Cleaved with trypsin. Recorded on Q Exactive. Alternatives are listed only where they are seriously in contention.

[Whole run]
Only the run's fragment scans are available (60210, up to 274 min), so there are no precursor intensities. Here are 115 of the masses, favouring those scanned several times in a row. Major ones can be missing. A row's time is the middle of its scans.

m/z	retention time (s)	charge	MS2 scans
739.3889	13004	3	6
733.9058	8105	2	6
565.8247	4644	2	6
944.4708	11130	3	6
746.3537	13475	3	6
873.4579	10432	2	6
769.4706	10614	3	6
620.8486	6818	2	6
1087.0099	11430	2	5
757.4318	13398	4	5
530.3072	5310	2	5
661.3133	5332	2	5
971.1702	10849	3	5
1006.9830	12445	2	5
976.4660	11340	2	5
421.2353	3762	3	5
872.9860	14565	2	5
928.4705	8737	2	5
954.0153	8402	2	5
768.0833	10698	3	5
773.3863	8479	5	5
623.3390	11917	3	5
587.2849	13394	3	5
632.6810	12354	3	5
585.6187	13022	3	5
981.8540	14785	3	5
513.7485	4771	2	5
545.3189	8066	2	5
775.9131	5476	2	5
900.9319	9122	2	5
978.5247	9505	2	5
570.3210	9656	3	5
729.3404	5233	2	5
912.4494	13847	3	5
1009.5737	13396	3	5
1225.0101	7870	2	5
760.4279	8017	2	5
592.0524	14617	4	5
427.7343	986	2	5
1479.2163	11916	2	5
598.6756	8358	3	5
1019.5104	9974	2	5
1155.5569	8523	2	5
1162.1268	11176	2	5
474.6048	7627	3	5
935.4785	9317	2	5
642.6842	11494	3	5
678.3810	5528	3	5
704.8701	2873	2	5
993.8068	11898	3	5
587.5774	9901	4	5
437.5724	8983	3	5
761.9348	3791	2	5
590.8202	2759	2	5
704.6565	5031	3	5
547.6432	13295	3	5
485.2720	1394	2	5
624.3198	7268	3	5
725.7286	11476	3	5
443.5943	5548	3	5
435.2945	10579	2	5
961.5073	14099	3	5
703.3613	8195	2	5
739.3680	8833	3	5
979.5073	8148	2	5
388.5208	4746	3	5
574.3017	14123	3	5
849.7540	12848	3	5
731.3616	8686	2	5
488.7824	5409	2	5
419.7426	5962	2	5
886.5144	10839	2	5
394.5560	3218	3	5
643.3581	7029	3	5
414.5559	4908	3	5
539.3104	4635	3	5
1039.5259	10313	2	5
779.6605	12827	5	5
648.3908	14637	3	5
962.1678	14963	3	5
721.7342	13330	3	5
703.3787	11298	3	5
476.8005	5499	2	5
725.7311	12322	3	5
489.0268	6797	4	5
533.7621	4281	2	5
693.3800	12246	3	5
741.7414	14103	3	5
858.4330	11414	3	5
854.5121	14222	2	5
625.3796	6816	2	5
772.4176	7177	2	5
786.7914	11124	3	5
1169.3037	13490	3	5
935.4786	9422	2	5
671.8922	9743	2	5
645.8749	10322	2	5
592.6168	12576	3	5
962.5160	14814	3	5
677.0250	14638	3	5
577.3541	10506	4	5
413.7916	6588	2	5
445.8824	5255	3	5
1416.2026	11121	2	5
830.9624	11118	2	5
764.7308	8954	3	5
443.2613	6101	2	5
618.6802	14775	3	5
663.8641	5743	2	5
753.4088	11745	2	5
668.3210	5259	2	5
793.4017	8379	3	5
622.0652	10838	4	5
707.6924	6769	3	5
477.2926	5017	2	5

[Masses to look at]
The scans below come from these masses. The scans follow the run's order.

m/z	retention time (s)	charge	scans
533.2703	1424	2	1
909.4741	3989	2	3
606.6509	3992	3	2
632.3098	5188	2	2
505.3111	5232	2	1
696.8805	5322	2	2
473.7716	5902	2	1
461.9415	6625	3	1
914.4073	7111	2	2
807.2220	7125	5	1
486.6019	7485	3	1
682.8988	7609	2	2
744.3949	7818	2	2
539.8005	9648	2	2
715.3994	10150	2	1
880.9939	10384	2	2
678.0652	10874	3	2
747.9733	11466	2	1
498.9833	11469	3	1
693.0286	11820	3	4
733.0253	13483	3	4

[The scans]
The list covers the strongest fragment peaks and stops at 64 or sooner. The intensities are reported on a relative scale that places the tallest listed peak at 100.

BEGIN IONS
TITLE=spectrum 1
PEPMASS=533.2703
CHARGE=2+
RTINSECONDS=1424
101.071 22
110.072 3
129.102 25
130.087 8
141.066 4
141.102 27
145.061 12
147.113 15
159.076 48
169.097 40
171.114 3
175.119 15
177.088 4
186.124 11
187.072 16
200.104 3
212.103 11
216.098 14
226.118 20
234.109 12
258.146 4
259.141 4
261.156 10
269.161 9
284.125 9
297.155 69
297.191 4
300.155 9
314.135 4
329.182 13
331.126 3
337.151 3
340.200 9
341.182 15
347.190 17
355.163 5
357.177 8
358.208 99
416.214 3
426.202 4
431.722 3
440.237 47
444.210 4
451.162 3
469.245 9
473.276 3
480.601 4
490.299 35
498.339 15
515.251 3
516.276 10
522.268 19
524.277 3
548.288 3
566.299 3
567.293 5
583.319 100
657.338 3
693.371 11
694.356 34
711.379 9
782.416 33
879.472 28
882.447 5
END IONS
Match: DAPAQPQPNK
Confidence: 0.99
Fragment ions: 101.07 (imm(Q)) | 129.10 (y1-H2O) | 130.09 (y1-NH3) | 141.10 (AP-CO internal) | 147.11 (y1) | 159.08 (a2) | 169.10 (AP internal) | 187.07 (b2) | 200.10 (AQ internal) | 212.10 (PN internal) | 226.12 (QP internal) | 261.16 (y2) | 284.13 (b3) | 297.16 (PAQ internal) | 337.15 (b4-H2O) | 340.20 (y3-H2O) | 341.18 (y3-NH3) | 355.16 (b4) | 358.21 (y3) | 431.72 (y8-NH3²⁺) | 440.24 (y8²⁺) | 469.25 (y4-NH3) | 522.27 (PAQPQ internal) | 566.30 (y5-NH3) | 583.32 (y5) | 694.36 (y6-NH3) | 711.38 (y6) | 782.42 (y7) | 879.47 (y8)

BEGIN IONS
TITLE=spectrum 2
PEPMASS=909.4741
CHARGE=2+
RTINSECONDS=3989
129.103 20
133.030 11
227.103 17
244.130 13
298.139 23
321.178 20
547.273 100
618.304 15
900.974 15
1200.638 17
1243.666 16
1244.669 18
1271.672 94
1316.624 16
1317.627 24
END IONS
Match: LVDRPQNYTLAPESSK
Confidence: 0.60
Fragment ions: 129.10 (y1-H2O) | 227.10 (PE internal) | 298.14 (APE internal) | 321.18 (y3) | 547.27 (y5) | 618.30 (y6) | 1200.64 (b10) | 1271.67 (b11) | 1317.63 (y12-NH3)

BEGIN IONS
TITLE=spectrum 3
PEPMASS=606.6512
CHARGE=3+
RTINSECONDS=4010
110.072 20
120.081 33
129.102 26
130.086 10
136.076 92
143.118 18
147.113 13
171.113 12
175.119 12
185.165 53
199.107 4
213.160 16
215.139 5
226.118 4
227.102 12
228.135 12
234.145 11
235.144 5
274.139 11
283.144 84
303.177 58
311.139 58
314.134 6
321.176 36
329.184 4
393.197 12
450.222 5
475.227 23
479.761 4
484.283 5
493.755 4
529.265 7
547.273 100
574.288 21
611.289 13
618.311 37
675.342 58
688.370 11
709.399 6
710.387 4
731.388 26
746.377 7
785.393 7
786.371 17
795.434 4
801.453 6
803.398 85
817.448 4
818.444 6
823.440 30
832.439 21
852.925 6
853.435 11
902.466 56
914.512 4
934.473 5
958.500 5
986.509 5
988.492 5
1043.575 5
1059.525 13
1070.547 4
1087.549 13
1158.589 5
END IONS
Match: LVDRPQNYTLAPESSK
Confidence: 0.99
Fragment ions: 129.10 (y1-H2O) | 130.09 (y1-NH3) | 136.08 (imm(Y)) | 147.11 (y1) | 185.17 (a2) | 199.11 (PE-CO internal) | 213.16 (b2) | 215.14 (TL internal) | 226.12 (PQ internal) | 227.10 (PE internal) | 234.15 (y2) | 274.14 (y5²⁺) | 314.13 (PES internal) | 321.18 (y3) | 450.22 (y4) | 484.28 (b4) | 493.76 (b8²⁺) | 529.27 (y5-H2O) | 547.27 (y5) | 618.31 (y6) | 709.40 (b6) | 731.39 (y7) | 803.40 (y14²⁺) | 823.44 (b7) | 832.44 (y8) | 852.93 (y15²⁺) | 986.51 (b8) | 1087.55 (b9)

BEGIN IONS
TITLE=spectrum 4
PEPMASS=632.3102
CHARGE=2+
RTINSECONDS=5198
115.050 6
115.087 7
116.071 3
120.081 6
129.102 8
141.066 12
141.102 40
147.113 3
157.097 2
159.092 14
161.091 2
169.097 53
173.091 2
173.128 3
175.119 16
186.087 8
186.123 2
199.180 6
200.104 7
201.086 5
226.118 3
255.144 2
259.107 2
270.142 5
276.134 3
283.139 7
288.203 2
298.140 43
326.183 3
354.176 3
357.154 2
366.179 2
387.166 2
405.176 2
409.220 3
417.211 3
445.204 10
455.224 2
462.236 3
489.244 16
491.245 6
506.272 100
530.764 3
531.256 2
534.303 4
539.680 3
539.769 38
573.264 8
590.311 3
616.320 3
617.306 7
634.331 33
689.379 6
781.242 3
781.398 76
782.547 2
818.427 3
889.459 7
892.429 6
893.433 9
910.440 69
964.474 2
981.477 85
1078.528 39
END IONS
Match: GGAPAEFQPSFR
Confidence: 0.99
Fragment ions: 115.05 (b2) | 120.08 (imm(F)) | 141.10 (AP-CO internal) | 169.10 (AP internal) | 173.09 (AE-CO internal) | 175.12 (y1) | 186.09 (b3) | 201.09 (AE internal) | 226.12 (QP internal) | 255.14 (a4) | 276.13 (FQ internal) | 283.14 (b4) | 298.14 (PAE internal) | 326.18 (a5) | 354.18 (b5) | 387.17 (EFQ-H2O internal) | 405.18 (EFQ internal) | 409.22 (y3) | 489.24 (y4-NH3) | 491.25 (y8²⁺) | 506.27 (y4) | 530.76 (y9-H2O²⁺) | 531.26 (y9-NH3²⁺) | 539.77 (y9²⁺) | 573.26 (PAEFQ internal) | 616.32 (y5-H2O) | 617.31 (y5-NH3) | 634.33 (y5) | 781.40 (y6) | 892.43 (y7-H2O) | 910.44 (y7) | 981.48 (y8) | 1078.53 (y9)

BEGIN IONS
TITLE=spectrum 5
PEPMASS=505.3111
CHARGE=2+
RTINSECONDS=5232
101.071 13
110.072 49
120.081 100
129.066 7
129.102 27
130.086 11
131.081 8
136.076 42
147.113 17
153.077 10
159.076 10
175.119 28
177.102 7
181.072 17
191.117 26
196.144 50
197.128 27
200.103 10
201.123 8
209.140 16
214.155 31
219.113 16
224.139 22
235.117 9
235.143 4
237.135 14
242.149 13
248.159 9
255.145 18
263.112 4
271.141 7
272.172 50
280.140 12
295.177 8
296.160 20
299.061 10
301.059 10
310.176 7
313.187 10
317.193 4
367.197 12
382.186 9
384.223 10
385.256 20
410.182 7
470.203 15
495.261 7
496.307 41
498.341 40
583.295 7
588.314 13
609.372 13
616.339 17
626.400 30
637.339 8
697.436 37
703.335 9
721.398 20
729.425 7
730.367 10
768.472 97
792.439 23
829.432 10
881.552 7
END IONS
Match: QLAAQLIPR
Confidence: 0.99
Fragment ions: 101.07 (a1) | 175.12 (y1) | 200.10 (AQ internal) | 214.16 (a2) | 224.14 (b2-H2O) | 242.15 (b2) | 255.15 (y2-NH3) | 271.14 (AAQ internal) | 272.17 (y2) | 295.18 (b3-H2O) | 296.16 (b3-NH3) | 313.19 (b3) | 367.20 (b4-NH3) | 384.22 (b4) | 385.26 (y3) | 495.26 (b5-NH3) | 496.31 (p-H2O²⁺) | 498.34 (y4) | 609.37 (y5-NH3) | 626.40 (y5) | 697.44 (y6) | 768.47 (y7) | 881.55 (y8)

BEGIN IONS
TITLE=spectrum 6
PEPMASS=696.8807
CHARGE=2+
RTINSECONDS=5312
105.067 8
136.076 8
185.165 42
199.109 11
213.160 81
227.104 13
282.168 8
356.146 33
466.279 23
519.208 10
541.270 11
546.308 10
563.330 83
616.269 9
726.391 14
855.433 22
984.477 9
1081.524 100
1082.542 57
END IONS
Match: VLVPEEYPPPPR
Confidence: 0.99
Fragment ions: 136.08 (imm(Y)) | 185.17 (a2) | 199.11 (PE-CO internal) | 213.16 (b2) | 227.10 (PE internal) | 356.15 (PEE internal) | 466.28 (y4) | 519.21 (PEEY internal) | 541.27 (y9²⁺) | 546.31 (y5-NH3) | 563.33 (y5) | 726.39 (y6) | 855.43 (y7) | 984.48 (y8) | 1081.52 (y9)

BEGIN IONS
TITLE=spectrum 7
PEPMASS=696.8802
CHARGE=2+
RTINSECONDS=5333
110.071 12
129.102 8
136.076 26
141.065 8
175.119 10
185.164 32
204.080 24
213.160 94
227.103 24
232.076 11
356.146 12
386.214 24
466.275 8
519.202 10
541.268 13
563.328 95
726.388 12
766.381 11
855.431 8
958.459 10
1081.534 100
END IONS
Same precursor as scan 6 and at about the same time. Shared peaks include scan 6's b2, y4, y5, y6, y7, y9 and y9²⁺.
Match: VLVPEEYPPPPR
Confidence: 0.99
Fragment ions: 136.08 (imm(Y)) | 175.12 (y1) | 185.16 (a2) | 213.16 (b2) | 227.10 (PE internal) | 356.15 (PEE internal) | 466.28 (y4) | 541.27 (y9²⁺) | 563.33 (y5) | 726.39 (y6) | 855.43 (y7) | 1081.53 (y9)

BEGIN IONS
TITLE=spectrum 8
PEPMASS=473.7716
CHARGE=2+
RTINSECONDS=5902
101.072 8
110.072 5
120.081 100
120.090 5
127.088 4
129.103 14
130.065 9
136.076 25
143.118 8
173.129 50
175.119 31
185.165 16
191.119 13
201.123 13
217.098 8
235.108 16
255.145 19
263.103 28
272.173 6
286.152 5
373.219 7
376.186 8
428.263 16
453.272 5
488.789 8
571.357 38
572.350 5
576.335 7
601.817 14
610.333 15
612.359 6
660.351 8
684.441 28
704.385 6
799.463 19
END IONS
Match: FDLVVTPR
Confidence: 0.99
Fragment ions: 120.08 (imm(F)) | 173.13 (VT-CO internal) | 175.12 (y1) | 201.12 (VT internal) | 235.11 (a2) | 255.15 (y2-NH3) | 263.10 (b2) | 272.17 (y2) | 373.22 (y3) | 376.19 (b3) | 571.36 (y5) | 684.44 (y6) | 799.46 (y7)

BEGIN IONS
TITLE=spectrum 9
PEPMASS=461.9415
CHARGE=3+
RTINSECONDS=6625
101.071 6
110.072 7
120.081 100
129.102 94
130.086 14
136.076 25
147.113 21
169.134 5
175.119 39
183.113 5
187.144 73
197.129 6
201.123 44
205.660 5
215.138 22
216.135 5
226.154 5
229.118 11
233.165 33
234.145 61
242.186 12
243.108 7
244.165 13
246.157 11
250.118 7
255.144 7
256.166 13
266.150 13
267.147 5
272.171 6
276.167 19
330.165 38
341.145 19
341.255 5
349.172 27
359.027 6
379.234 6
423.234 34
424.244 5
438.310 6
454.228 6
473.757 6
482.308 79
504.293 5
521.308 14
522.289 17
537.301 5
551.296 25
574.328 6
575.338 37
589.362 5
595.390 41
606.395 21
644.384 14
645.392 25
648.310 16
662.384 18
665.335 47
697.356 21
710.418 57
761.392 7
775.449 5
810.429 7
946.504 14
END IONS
Match: LKVPPALNQFTR
Confidence: 0.99
Fragment ions: 101.07 (imm(Q)) | 120.08 (imm(F)) | 175.12 (y1) | 242.19 (b2) | 266.15 (PPA internal) | 267.15 (y4-H2O²⁺) | 276.17 (y2) | 341.26 (b3) | 379.23 (PPAL internal) | 423.23 (y3) | 424.24 (y11³⁺) | 438.31 (b4) | 473.76 (y8²⁺) | 522.29 (y9²⁺) | 551.30 (y4) | 589.36 (b6-NH3) | 606.40 (b6) | 648.31 (y5-NH3) | 665.34 (y5) | 761.39 (y6-NH3) | 946.50 (y8)

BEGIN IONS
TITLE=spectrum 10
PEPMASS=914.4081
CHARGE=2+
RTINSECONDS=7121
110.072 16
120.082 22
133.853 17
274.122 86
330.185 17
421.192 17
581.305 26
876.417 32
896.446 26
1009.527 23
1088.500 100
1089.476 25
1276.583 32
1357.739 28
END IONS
Match: LC(cam)FMSTPDGENC(cam)GLVK
Confidence: 0.90
Fragment ions: 120.08 (imm(F)) | 274.12 (b2) | 421.19 (b3) | 876.42 (y8) | 1088.50 (y10) | 1276.58 (y12)

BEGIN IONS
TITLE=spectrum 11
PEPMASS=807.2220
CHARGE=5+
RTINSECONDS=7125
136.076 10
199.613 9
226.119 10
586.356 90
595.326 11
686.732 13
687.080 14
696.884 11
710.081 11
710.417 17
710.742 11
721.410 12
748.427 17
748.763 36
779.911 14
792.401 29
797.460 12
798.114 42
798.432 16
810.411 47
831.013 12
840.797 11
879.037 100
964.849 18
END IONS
Match: no peptide assigned

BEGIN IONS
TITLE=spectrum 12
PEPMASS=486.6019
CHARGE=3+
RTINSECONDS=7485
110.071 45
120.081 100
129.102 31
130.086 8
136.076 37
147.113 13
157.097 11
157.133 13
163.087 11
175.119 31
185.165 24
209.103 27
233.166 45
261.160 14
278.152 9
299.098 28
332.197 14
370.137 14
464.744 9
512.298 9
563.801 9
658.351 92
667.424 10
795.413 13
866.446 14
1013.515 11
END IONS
Match: LFALFAHPAESVR
Confidence: 0.99
Fragment ions: 110.07 (imm(H)) | 120.08 (imm(F)) | 175.12 (y1) | 209.10 (AH internal) | 233.17 (a2) | 261.16 (b2) | 332.20 (b3) | 563.80 (y10²⁺) | 658.35 (y6) | 795.41 (y7) | 866.45 (y8) | 1013.52 (y9)

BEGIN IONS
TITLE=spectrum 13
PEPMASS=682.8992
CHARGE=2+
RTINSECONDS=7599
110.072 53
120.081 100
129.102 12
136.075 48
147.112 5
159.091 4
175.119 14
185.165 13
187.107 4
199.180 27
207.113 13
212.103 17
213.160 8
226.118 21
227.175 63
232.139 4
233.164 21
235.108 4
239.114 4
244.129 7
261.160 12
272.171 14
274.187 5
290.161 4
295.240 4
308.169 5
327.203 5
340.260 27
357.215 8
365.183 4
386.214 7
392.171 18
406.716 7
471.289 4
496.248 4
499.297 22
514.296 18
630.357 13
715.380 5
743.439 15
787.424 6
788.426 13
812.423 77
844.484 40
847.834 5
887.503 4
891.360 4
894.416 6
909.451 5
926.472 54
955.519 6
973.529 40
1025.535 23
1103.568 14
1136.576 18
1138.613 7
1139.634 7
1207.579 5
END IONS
Match: LLLVNPTDINPR
Confidence: 0.99
Fragment ions: 175.12 (y1) | 199.18 (a2) | 227.18 (b2) | 272.17 (y2) | 327.20 (LVN internal) | 340.26 (b3) | 386.21 (y3) | 406.72 (y7²⁺) | 499.30 (y4) | 812.42 (y7) | 926.47 (y8) | 1025.54 (y9) | 1138.61 (y10)

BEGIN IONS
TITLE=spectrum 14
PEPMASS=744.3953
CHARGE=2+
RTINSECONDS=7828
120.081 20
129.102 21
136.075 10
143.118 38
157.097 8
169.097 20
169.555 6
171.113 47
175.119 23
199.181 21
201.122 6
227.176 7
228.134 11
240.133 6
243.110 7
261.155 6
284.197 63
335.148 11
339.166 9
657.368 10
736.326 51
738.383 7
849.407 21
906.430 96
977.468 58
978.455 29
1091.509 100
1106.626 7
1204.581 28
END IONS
Match: GILLNAGIC(cam)QLC(cam)R
Confidence: 0.99
Fragment ions: 143.12 (a2) | 171.11 (b2) | 175.12 (y1) | 199.18 (IL-CO internal) | 227.18 (IL internal) | 228.13 (LN internal) | 243.11 (NAG internal) | 284.20 (b3) | 335.15 (y2) | 736.33 (y5) | 849.41 (y6) | 906.43 (y7) | 977.47 (y8) | 1091.51 (y9) | 1204.58 (y10)

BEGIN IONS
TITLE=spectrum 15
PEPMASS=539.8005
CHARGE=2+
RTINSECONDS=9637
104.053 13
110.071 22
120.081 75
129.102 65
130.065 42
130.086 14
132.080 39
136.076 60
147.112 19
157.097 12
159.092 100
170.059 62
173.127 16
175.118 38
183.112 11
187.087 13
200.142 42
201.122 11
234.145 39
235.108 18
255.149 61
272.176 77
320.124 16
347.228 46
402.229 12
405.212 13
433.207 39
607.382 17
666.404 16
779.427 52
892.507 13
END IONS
Match: WLGDFILSK
Confidence: 0.99
Fragment ions: 120.08 (imm(F)) | 129.10 (y1-H2O) | 130.09 (y1-NH3) | 147.11 (y1) | 159.09 (imm(W)) | 173.13 (LS-CO internal) | 183.11 (LS-H2O internal) | 201.12 (LS internal) | 234.15 (y2) | 272.18 (a2) | 320.12 (GDF internal) | 347.23 (y3) | 433.21 (LGDF internal) | 607.38 (y5) | 779.43 (y7) | 892.51 (y8)

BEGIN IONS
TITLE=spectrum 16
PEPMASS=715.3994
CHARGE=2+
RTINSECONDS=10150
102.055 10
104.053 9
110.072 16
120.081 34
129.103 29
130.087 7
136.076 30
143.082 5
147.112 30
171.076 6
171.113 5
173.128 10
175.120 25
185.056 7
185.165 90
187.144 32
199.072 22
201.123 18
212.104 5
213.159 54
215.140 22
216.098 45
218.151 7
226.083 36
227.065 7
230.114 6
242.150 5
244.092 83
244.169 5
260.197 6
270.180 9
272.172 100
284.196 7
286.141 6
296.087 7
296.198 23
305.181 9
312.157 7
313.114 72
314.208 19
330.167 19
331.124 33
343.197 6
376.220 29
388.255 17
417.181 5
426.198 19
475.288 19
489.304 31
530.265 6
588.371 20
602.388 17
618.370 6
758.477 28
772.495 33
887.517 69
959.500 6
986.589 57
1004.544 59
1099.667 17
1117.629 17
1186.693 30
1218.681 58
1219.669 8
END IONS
Match: NESLVDGLLTGALK
Confidence: 0.99
Fragment ions: 102.06 (imm(E)) | 129.10 (y1-H2O) | 130.09 (y1-NH3) | 147.11 (y1) | 171.11 (GL internal) | 173.13 (SL-CO internal) | 187.14 (LT-CO internal) | 201.12 (SL internal) | 212.10 (TGA-H2O internal) | 215.14 (LT internal) | 216.10 (a2) | 226.08 (b2-H2O) | 227.07 (b2-NH3) | 230.11 (TGA internal) | 242.15 (GAL internal) | 244.09 (b2) | 260.20 (y2) | 284.20 (GLL internal) | 286.14 (DGL internal) | 312.16 (ESL-H2O internal) | 313.11 (b3-H2O) | 314.21 (y3-NH3) | 330.17 (ESL internal) | 331.12 (b3) | 343.20 (LTGA internal) | 388.26 (y4) | 426.20 (b4-H2O) | 489.30 (y5) | 602.39 (y6) | 772.50 (y8) | 887.52 (y9) | 986.59 (y10) | 1099.67 (y11) | 1186.69 (y12)
Probably mixed in: VITLDMGLLVAGTK, charge 2, m/z 715.92; its peaks: 213.16 (b2) | 305.18 (y3) | 376.22 (y4) | 475.29 (y5) | 588.37 (y6) | 758.48 (y8) | 1004.54 (y10) | 1117.63 (y11) | 1218.68 (y12)

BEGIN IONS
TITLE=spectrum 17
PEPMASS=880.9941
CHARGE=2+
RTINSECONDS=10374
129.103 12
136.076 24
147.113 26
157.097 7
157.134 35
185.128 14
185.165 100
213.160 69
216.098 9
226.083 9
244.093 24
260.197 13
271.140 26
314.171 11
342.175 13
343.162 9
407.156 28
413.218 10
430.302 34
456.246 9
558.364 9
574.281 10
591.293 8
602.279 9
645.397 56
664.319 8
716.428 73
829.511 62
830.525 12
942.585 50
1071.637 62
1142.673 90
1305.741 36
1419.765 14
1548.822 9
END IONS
Match: LVENYAELLASQGLLK
Confidence: 0.99
Fragment ions: 129.10 (y1-H2O) | 136.08 (imm(Y)) | 147.11 (y1) | 157.13 (LA-CO internal) | 185.13 (LA internal) | 185.17 (a2) | 213.16 (b2) | 216.10 (SQ internal) | 226.08 (EN-H2O internal) | 244.09 (EN internal) | 260.20 (y2) | 314.17 (AEL internal) | 343.16 (VEN internal) | 407.16 (ENY internal) | 430.30 (y4) | 456.25 (b4) | 558.36 (y5) | 602.28 (b5-NH3) | 645.40 (y6) | 716.43 (y7) | 829.51 (y8) | 942.59 (y9) | 1071.64 (y10) | 1142.67 (y11) | 1305.74 (y12) | 1419.77 (y13) | 1548.82 (y14)

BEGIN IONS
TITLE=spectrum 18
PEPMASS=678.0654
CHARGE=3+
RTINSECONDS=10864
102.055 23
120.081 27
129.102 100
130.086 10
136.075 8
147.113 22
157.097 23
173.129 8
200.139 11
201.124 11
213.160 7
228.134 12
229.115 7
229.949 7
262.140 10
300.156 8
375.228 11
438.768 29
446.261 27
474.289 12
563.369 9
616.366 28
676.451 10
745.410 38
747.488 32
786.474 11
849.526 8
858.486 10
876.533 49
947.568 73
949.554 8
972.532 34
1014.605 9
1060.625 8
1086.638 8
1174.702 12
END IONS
Match: VPR(me)PVLAEAINIEGLALDK
Confidence: 0.85
Fragment ions: 102.06 (imm(E)) | 129.10 (y1-H2O) | 130.09 (y1-NH3) | 147.11 (y1) | 200.14 (IN-CO internal) | 213.16 (VL internal) | 228.13 (IN internal) | 262.14 (y2) | 300.16 (IEG internal) | 375.23 (y3) | 438.77 (b8²⁺) | 446.26 (y4) | 474.29 (b9²⁺) | 563.37 (b5) | 616.37 (y6) | 676.45 (b6) | 745.41 (y7) | 747.49 (b7) | 858.49 (y8) | 876.53 (b8) | 947.57 (b9) | 972.53 (y9) | 1174.70 (b11)

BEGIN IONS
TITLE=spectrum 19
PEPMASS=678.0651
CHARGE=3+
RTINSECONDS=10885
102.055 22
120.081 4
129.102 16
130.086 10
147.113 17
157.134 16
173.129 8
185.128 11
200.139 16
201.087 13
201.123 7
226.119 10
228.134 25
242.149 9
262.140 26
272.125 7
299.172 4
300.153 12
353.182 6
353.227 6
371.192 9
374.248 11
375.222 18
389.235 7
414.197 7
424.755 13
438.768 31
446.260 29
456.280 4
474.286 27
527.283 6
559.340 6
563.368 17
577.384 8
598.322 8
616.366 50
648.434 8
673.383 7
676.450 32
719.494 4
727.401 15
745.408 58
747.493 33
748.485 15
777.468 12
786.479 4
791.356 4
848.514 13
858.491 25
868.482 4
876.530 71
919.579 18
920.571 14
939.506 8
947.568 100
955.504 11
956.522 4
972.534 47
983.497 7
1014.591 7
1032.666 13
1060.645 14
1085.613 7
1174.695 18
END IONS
The same precursor as scan 18 and at about the same time. Shared peaks include that scan's y1, y2, y3, y4, y6, y7, y8 and y9.
Match: VPR(me)PVLAEAINIEGLALDK
Confidence: 0.65
Fragment ions: 102.06 (imm(E)) | 129.10 (y1-H2O) | 130.09 (y1-NH3) | 147.11 (y1) | 157.13 (LA-CO internal) | 185.13 (LA internal) | 200.14 (IN-CO internal) | 201.09 (AE internal) | 228.13 (IN internal) | 242.15 (GLA internal) | 262.14 (y2) | 272.13 (AEA internal) | 299.17 (AIN internal) | 300.15 (IEG internal) | 371.19 (EGLA internal) | 374.25 (b7²⁺) | 375.22 (y3) | 414.20 (NIEG internal) | 438.77 (b8²⁺) | 446.26 (y4) | 474.29 (b9²⁺) | 559.34 (y5) | 563.37 (b5) | 577.38 (PR(me)PVL internal) | 616.37 (y6) | 676.45 (b6) | 719.49 (a7) | 727.40 (y7-H2O) | 745.41 (y7) | 747.49 (b7) | 858.49 (y8) | 876.53 (b8) | 947.57 (b9) | 955.50 (y9-NH3) | 972.53 (y9) | 1060.65 (b10) | 1085.61 (y10) | 1174.70 (b11)

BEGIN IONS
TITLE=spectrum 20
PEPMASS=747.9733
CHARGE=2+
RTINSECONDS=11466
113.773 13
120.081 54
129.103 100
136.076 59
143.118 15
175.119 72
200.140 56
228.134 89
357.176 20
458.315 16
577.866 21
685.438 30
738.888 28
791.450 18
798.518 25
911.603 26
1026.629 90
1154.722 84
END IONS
Match: NLLKELVVQGLLR
Confidence: 0.98
Fragment ions: 175.12 (y1) | 200.14 (a2) | 228.13 (b2) | 458.32 (y4) | 577.87 (y10²⁺) | 685.44 (y6) | 1026.63 (y9) | 1154.72 (y10)

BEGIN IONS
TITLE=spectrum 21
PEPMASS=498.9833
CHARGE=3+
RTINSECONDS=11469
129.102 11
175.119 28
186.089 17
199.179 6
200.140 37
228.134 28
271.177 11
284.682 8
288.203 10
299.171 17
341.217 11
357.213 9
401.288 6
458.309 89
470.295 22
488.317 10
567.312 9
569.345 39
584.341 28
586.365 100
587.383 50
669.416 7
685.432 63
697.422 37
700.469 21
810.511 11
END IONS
Same neutral mass as scan 20, in a different charge state and at about the same time. Recurring here: scan 20's b2, y1, y4 and y6.
Match: NLLKELVVQGLLR
Confidence: 0.98
Fragment ions: 175.12 (y1) | 186.09 (QG internal) | 200.14 (a2) | 228.13 (b2) | 271.18 (y2-NH3) | 288.20 (y2) | 299.17 (QGL internal) | 341.22 (b3) | 401.29 (y3) | 458.31 (y4) | 470.30 (KELV internal) | 569.35 (y5-NH3) | 586.37 (y5) | 685.43 (y6) | 810.51 (b7)

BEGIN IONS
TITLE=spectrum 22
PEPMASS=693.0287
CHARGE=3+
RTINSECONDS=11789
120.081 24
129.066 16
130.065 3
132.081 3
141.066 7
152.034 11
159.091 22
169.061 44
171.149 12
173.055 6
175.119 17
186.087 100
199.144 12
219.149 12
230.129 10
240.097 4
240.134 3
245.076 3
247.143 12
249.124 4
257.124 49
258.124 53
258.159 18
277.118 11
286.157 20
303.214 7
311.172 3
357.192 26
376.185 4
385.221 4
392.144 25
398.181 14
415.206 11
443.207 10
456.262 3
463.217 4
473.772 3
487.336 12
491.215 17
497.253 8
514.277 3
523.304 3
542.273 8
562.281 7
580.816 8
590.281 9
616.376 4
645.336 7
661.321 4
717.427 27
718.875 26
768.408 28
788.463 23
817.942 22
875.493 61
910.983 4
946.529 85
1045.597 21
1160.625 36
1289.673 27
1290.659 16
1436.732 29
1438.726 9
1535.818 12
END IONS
Match: unknown

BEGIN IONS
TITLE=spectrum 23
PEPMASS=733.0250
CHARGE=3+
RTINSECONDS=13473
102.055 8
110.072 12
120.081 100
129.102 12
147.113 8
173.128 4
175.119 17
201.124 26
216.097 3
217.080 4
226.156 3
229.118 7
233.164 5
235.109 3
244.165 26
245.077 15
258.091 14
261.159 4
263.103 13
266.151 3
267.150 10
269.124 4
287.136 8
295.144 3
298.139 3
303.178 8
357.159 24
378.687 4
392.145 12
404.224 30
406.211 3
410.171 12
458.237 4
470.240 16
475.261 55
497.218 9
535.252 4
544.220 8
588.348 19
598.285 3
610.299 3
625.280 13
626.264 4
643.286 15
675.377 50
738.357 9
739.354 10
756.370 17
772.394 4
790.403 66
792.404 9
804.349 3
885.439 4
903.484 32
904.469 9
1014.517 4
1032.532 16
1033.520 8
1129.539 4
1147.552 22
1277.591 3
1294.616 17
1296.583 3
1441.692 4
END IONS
Match: QSAPC(cam)VLFFDELDSIATQR
Confidence: 0.99
Fragment ions: 102.06 (imm(E)) | 120.08 (imm(F)) | 173.13 (SI-CO internal) | 175.12 (y1) | 201.12 (SI internal) | 216.10 (b2) | 217.08 (DE-CO internal) | 229.12 (LD internal) | 233.16 (LF-CO internal) | 235.11 (FD-CO internal) | 245.08 (DE internal) | 258.09 (PC(cam) internal) | 261.16 (LF internal) | 263.10 (FD internal) | 267.15 (FF-CO internal) | 269.12 (b3-H2O) | 287.14 (b3) | 295.14 (FF internal) | 303.18 (y2) | 357.16 (PC(cam)V internal) | 392.15 (FDE internal) | 404.22 (y3) | 410.17 (FFD internal) | 458.24 (y4-NH3) | 470.24 (PC(cam)VL internal) | 475.26 (y4) | 544.22 (b5) | 588.35 (y5) | 625.28 (b6-H2O) | 626.26 (b6-NH3) | 643.29 (b6) | 675.38 (y6) | 738.36 (b7-H2O) | 756.37 (b7) | 772.39 (y7-H2O) | 790.40 (y7) | 903.48 (y8) | 1014.52 (y9-H2O) | 1032.53 (y9) | 1129.54 (y10-H2O) | 1147.55 (y10) | 1277.59 (y11-NH3) | 1294.62 (y11) | 1441.69 (y12)

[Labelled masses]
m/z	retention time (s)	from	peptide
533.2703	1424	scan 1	DAPAQPQPNK
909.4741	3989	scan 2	LVDRPQNYTLAPESSK (uncertain)
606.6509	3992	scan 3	LVDRPQNYTLAPESSK
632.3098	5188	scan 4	GGAPAEFQPSFR
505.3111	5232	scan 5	QLAAQLIPR
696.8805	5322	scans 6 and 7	VLVPEEYPPPPR
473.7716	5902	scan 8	FDLVVTPR
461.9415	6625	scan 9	LKVPPALNQFTR
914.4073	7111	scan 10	LC(cam)FMSTPDGENC(cam)GLVK
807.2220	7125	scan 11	unknown
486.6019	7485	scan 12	LFALFAHPAESVR
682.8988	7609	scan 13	LLLVNPTDINPR
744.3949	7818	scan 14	GILLNAGIC(cam)QLC(cam)R
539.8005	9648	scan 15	WLGDFILSK
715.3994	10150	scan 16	NESLVDGLLTGALK
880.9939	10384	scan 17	LVENYAELLASQGLLK
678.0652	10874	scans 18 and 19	VPR(me)PVLAEAINIEGLALDK
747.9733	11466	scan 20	NLLKELVVQGLLR
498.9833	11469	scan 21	NLLKELVVQGLLR
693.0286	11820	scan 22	unknown
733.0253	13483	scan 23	QSAPC(cam)VLFFDELDSIATQR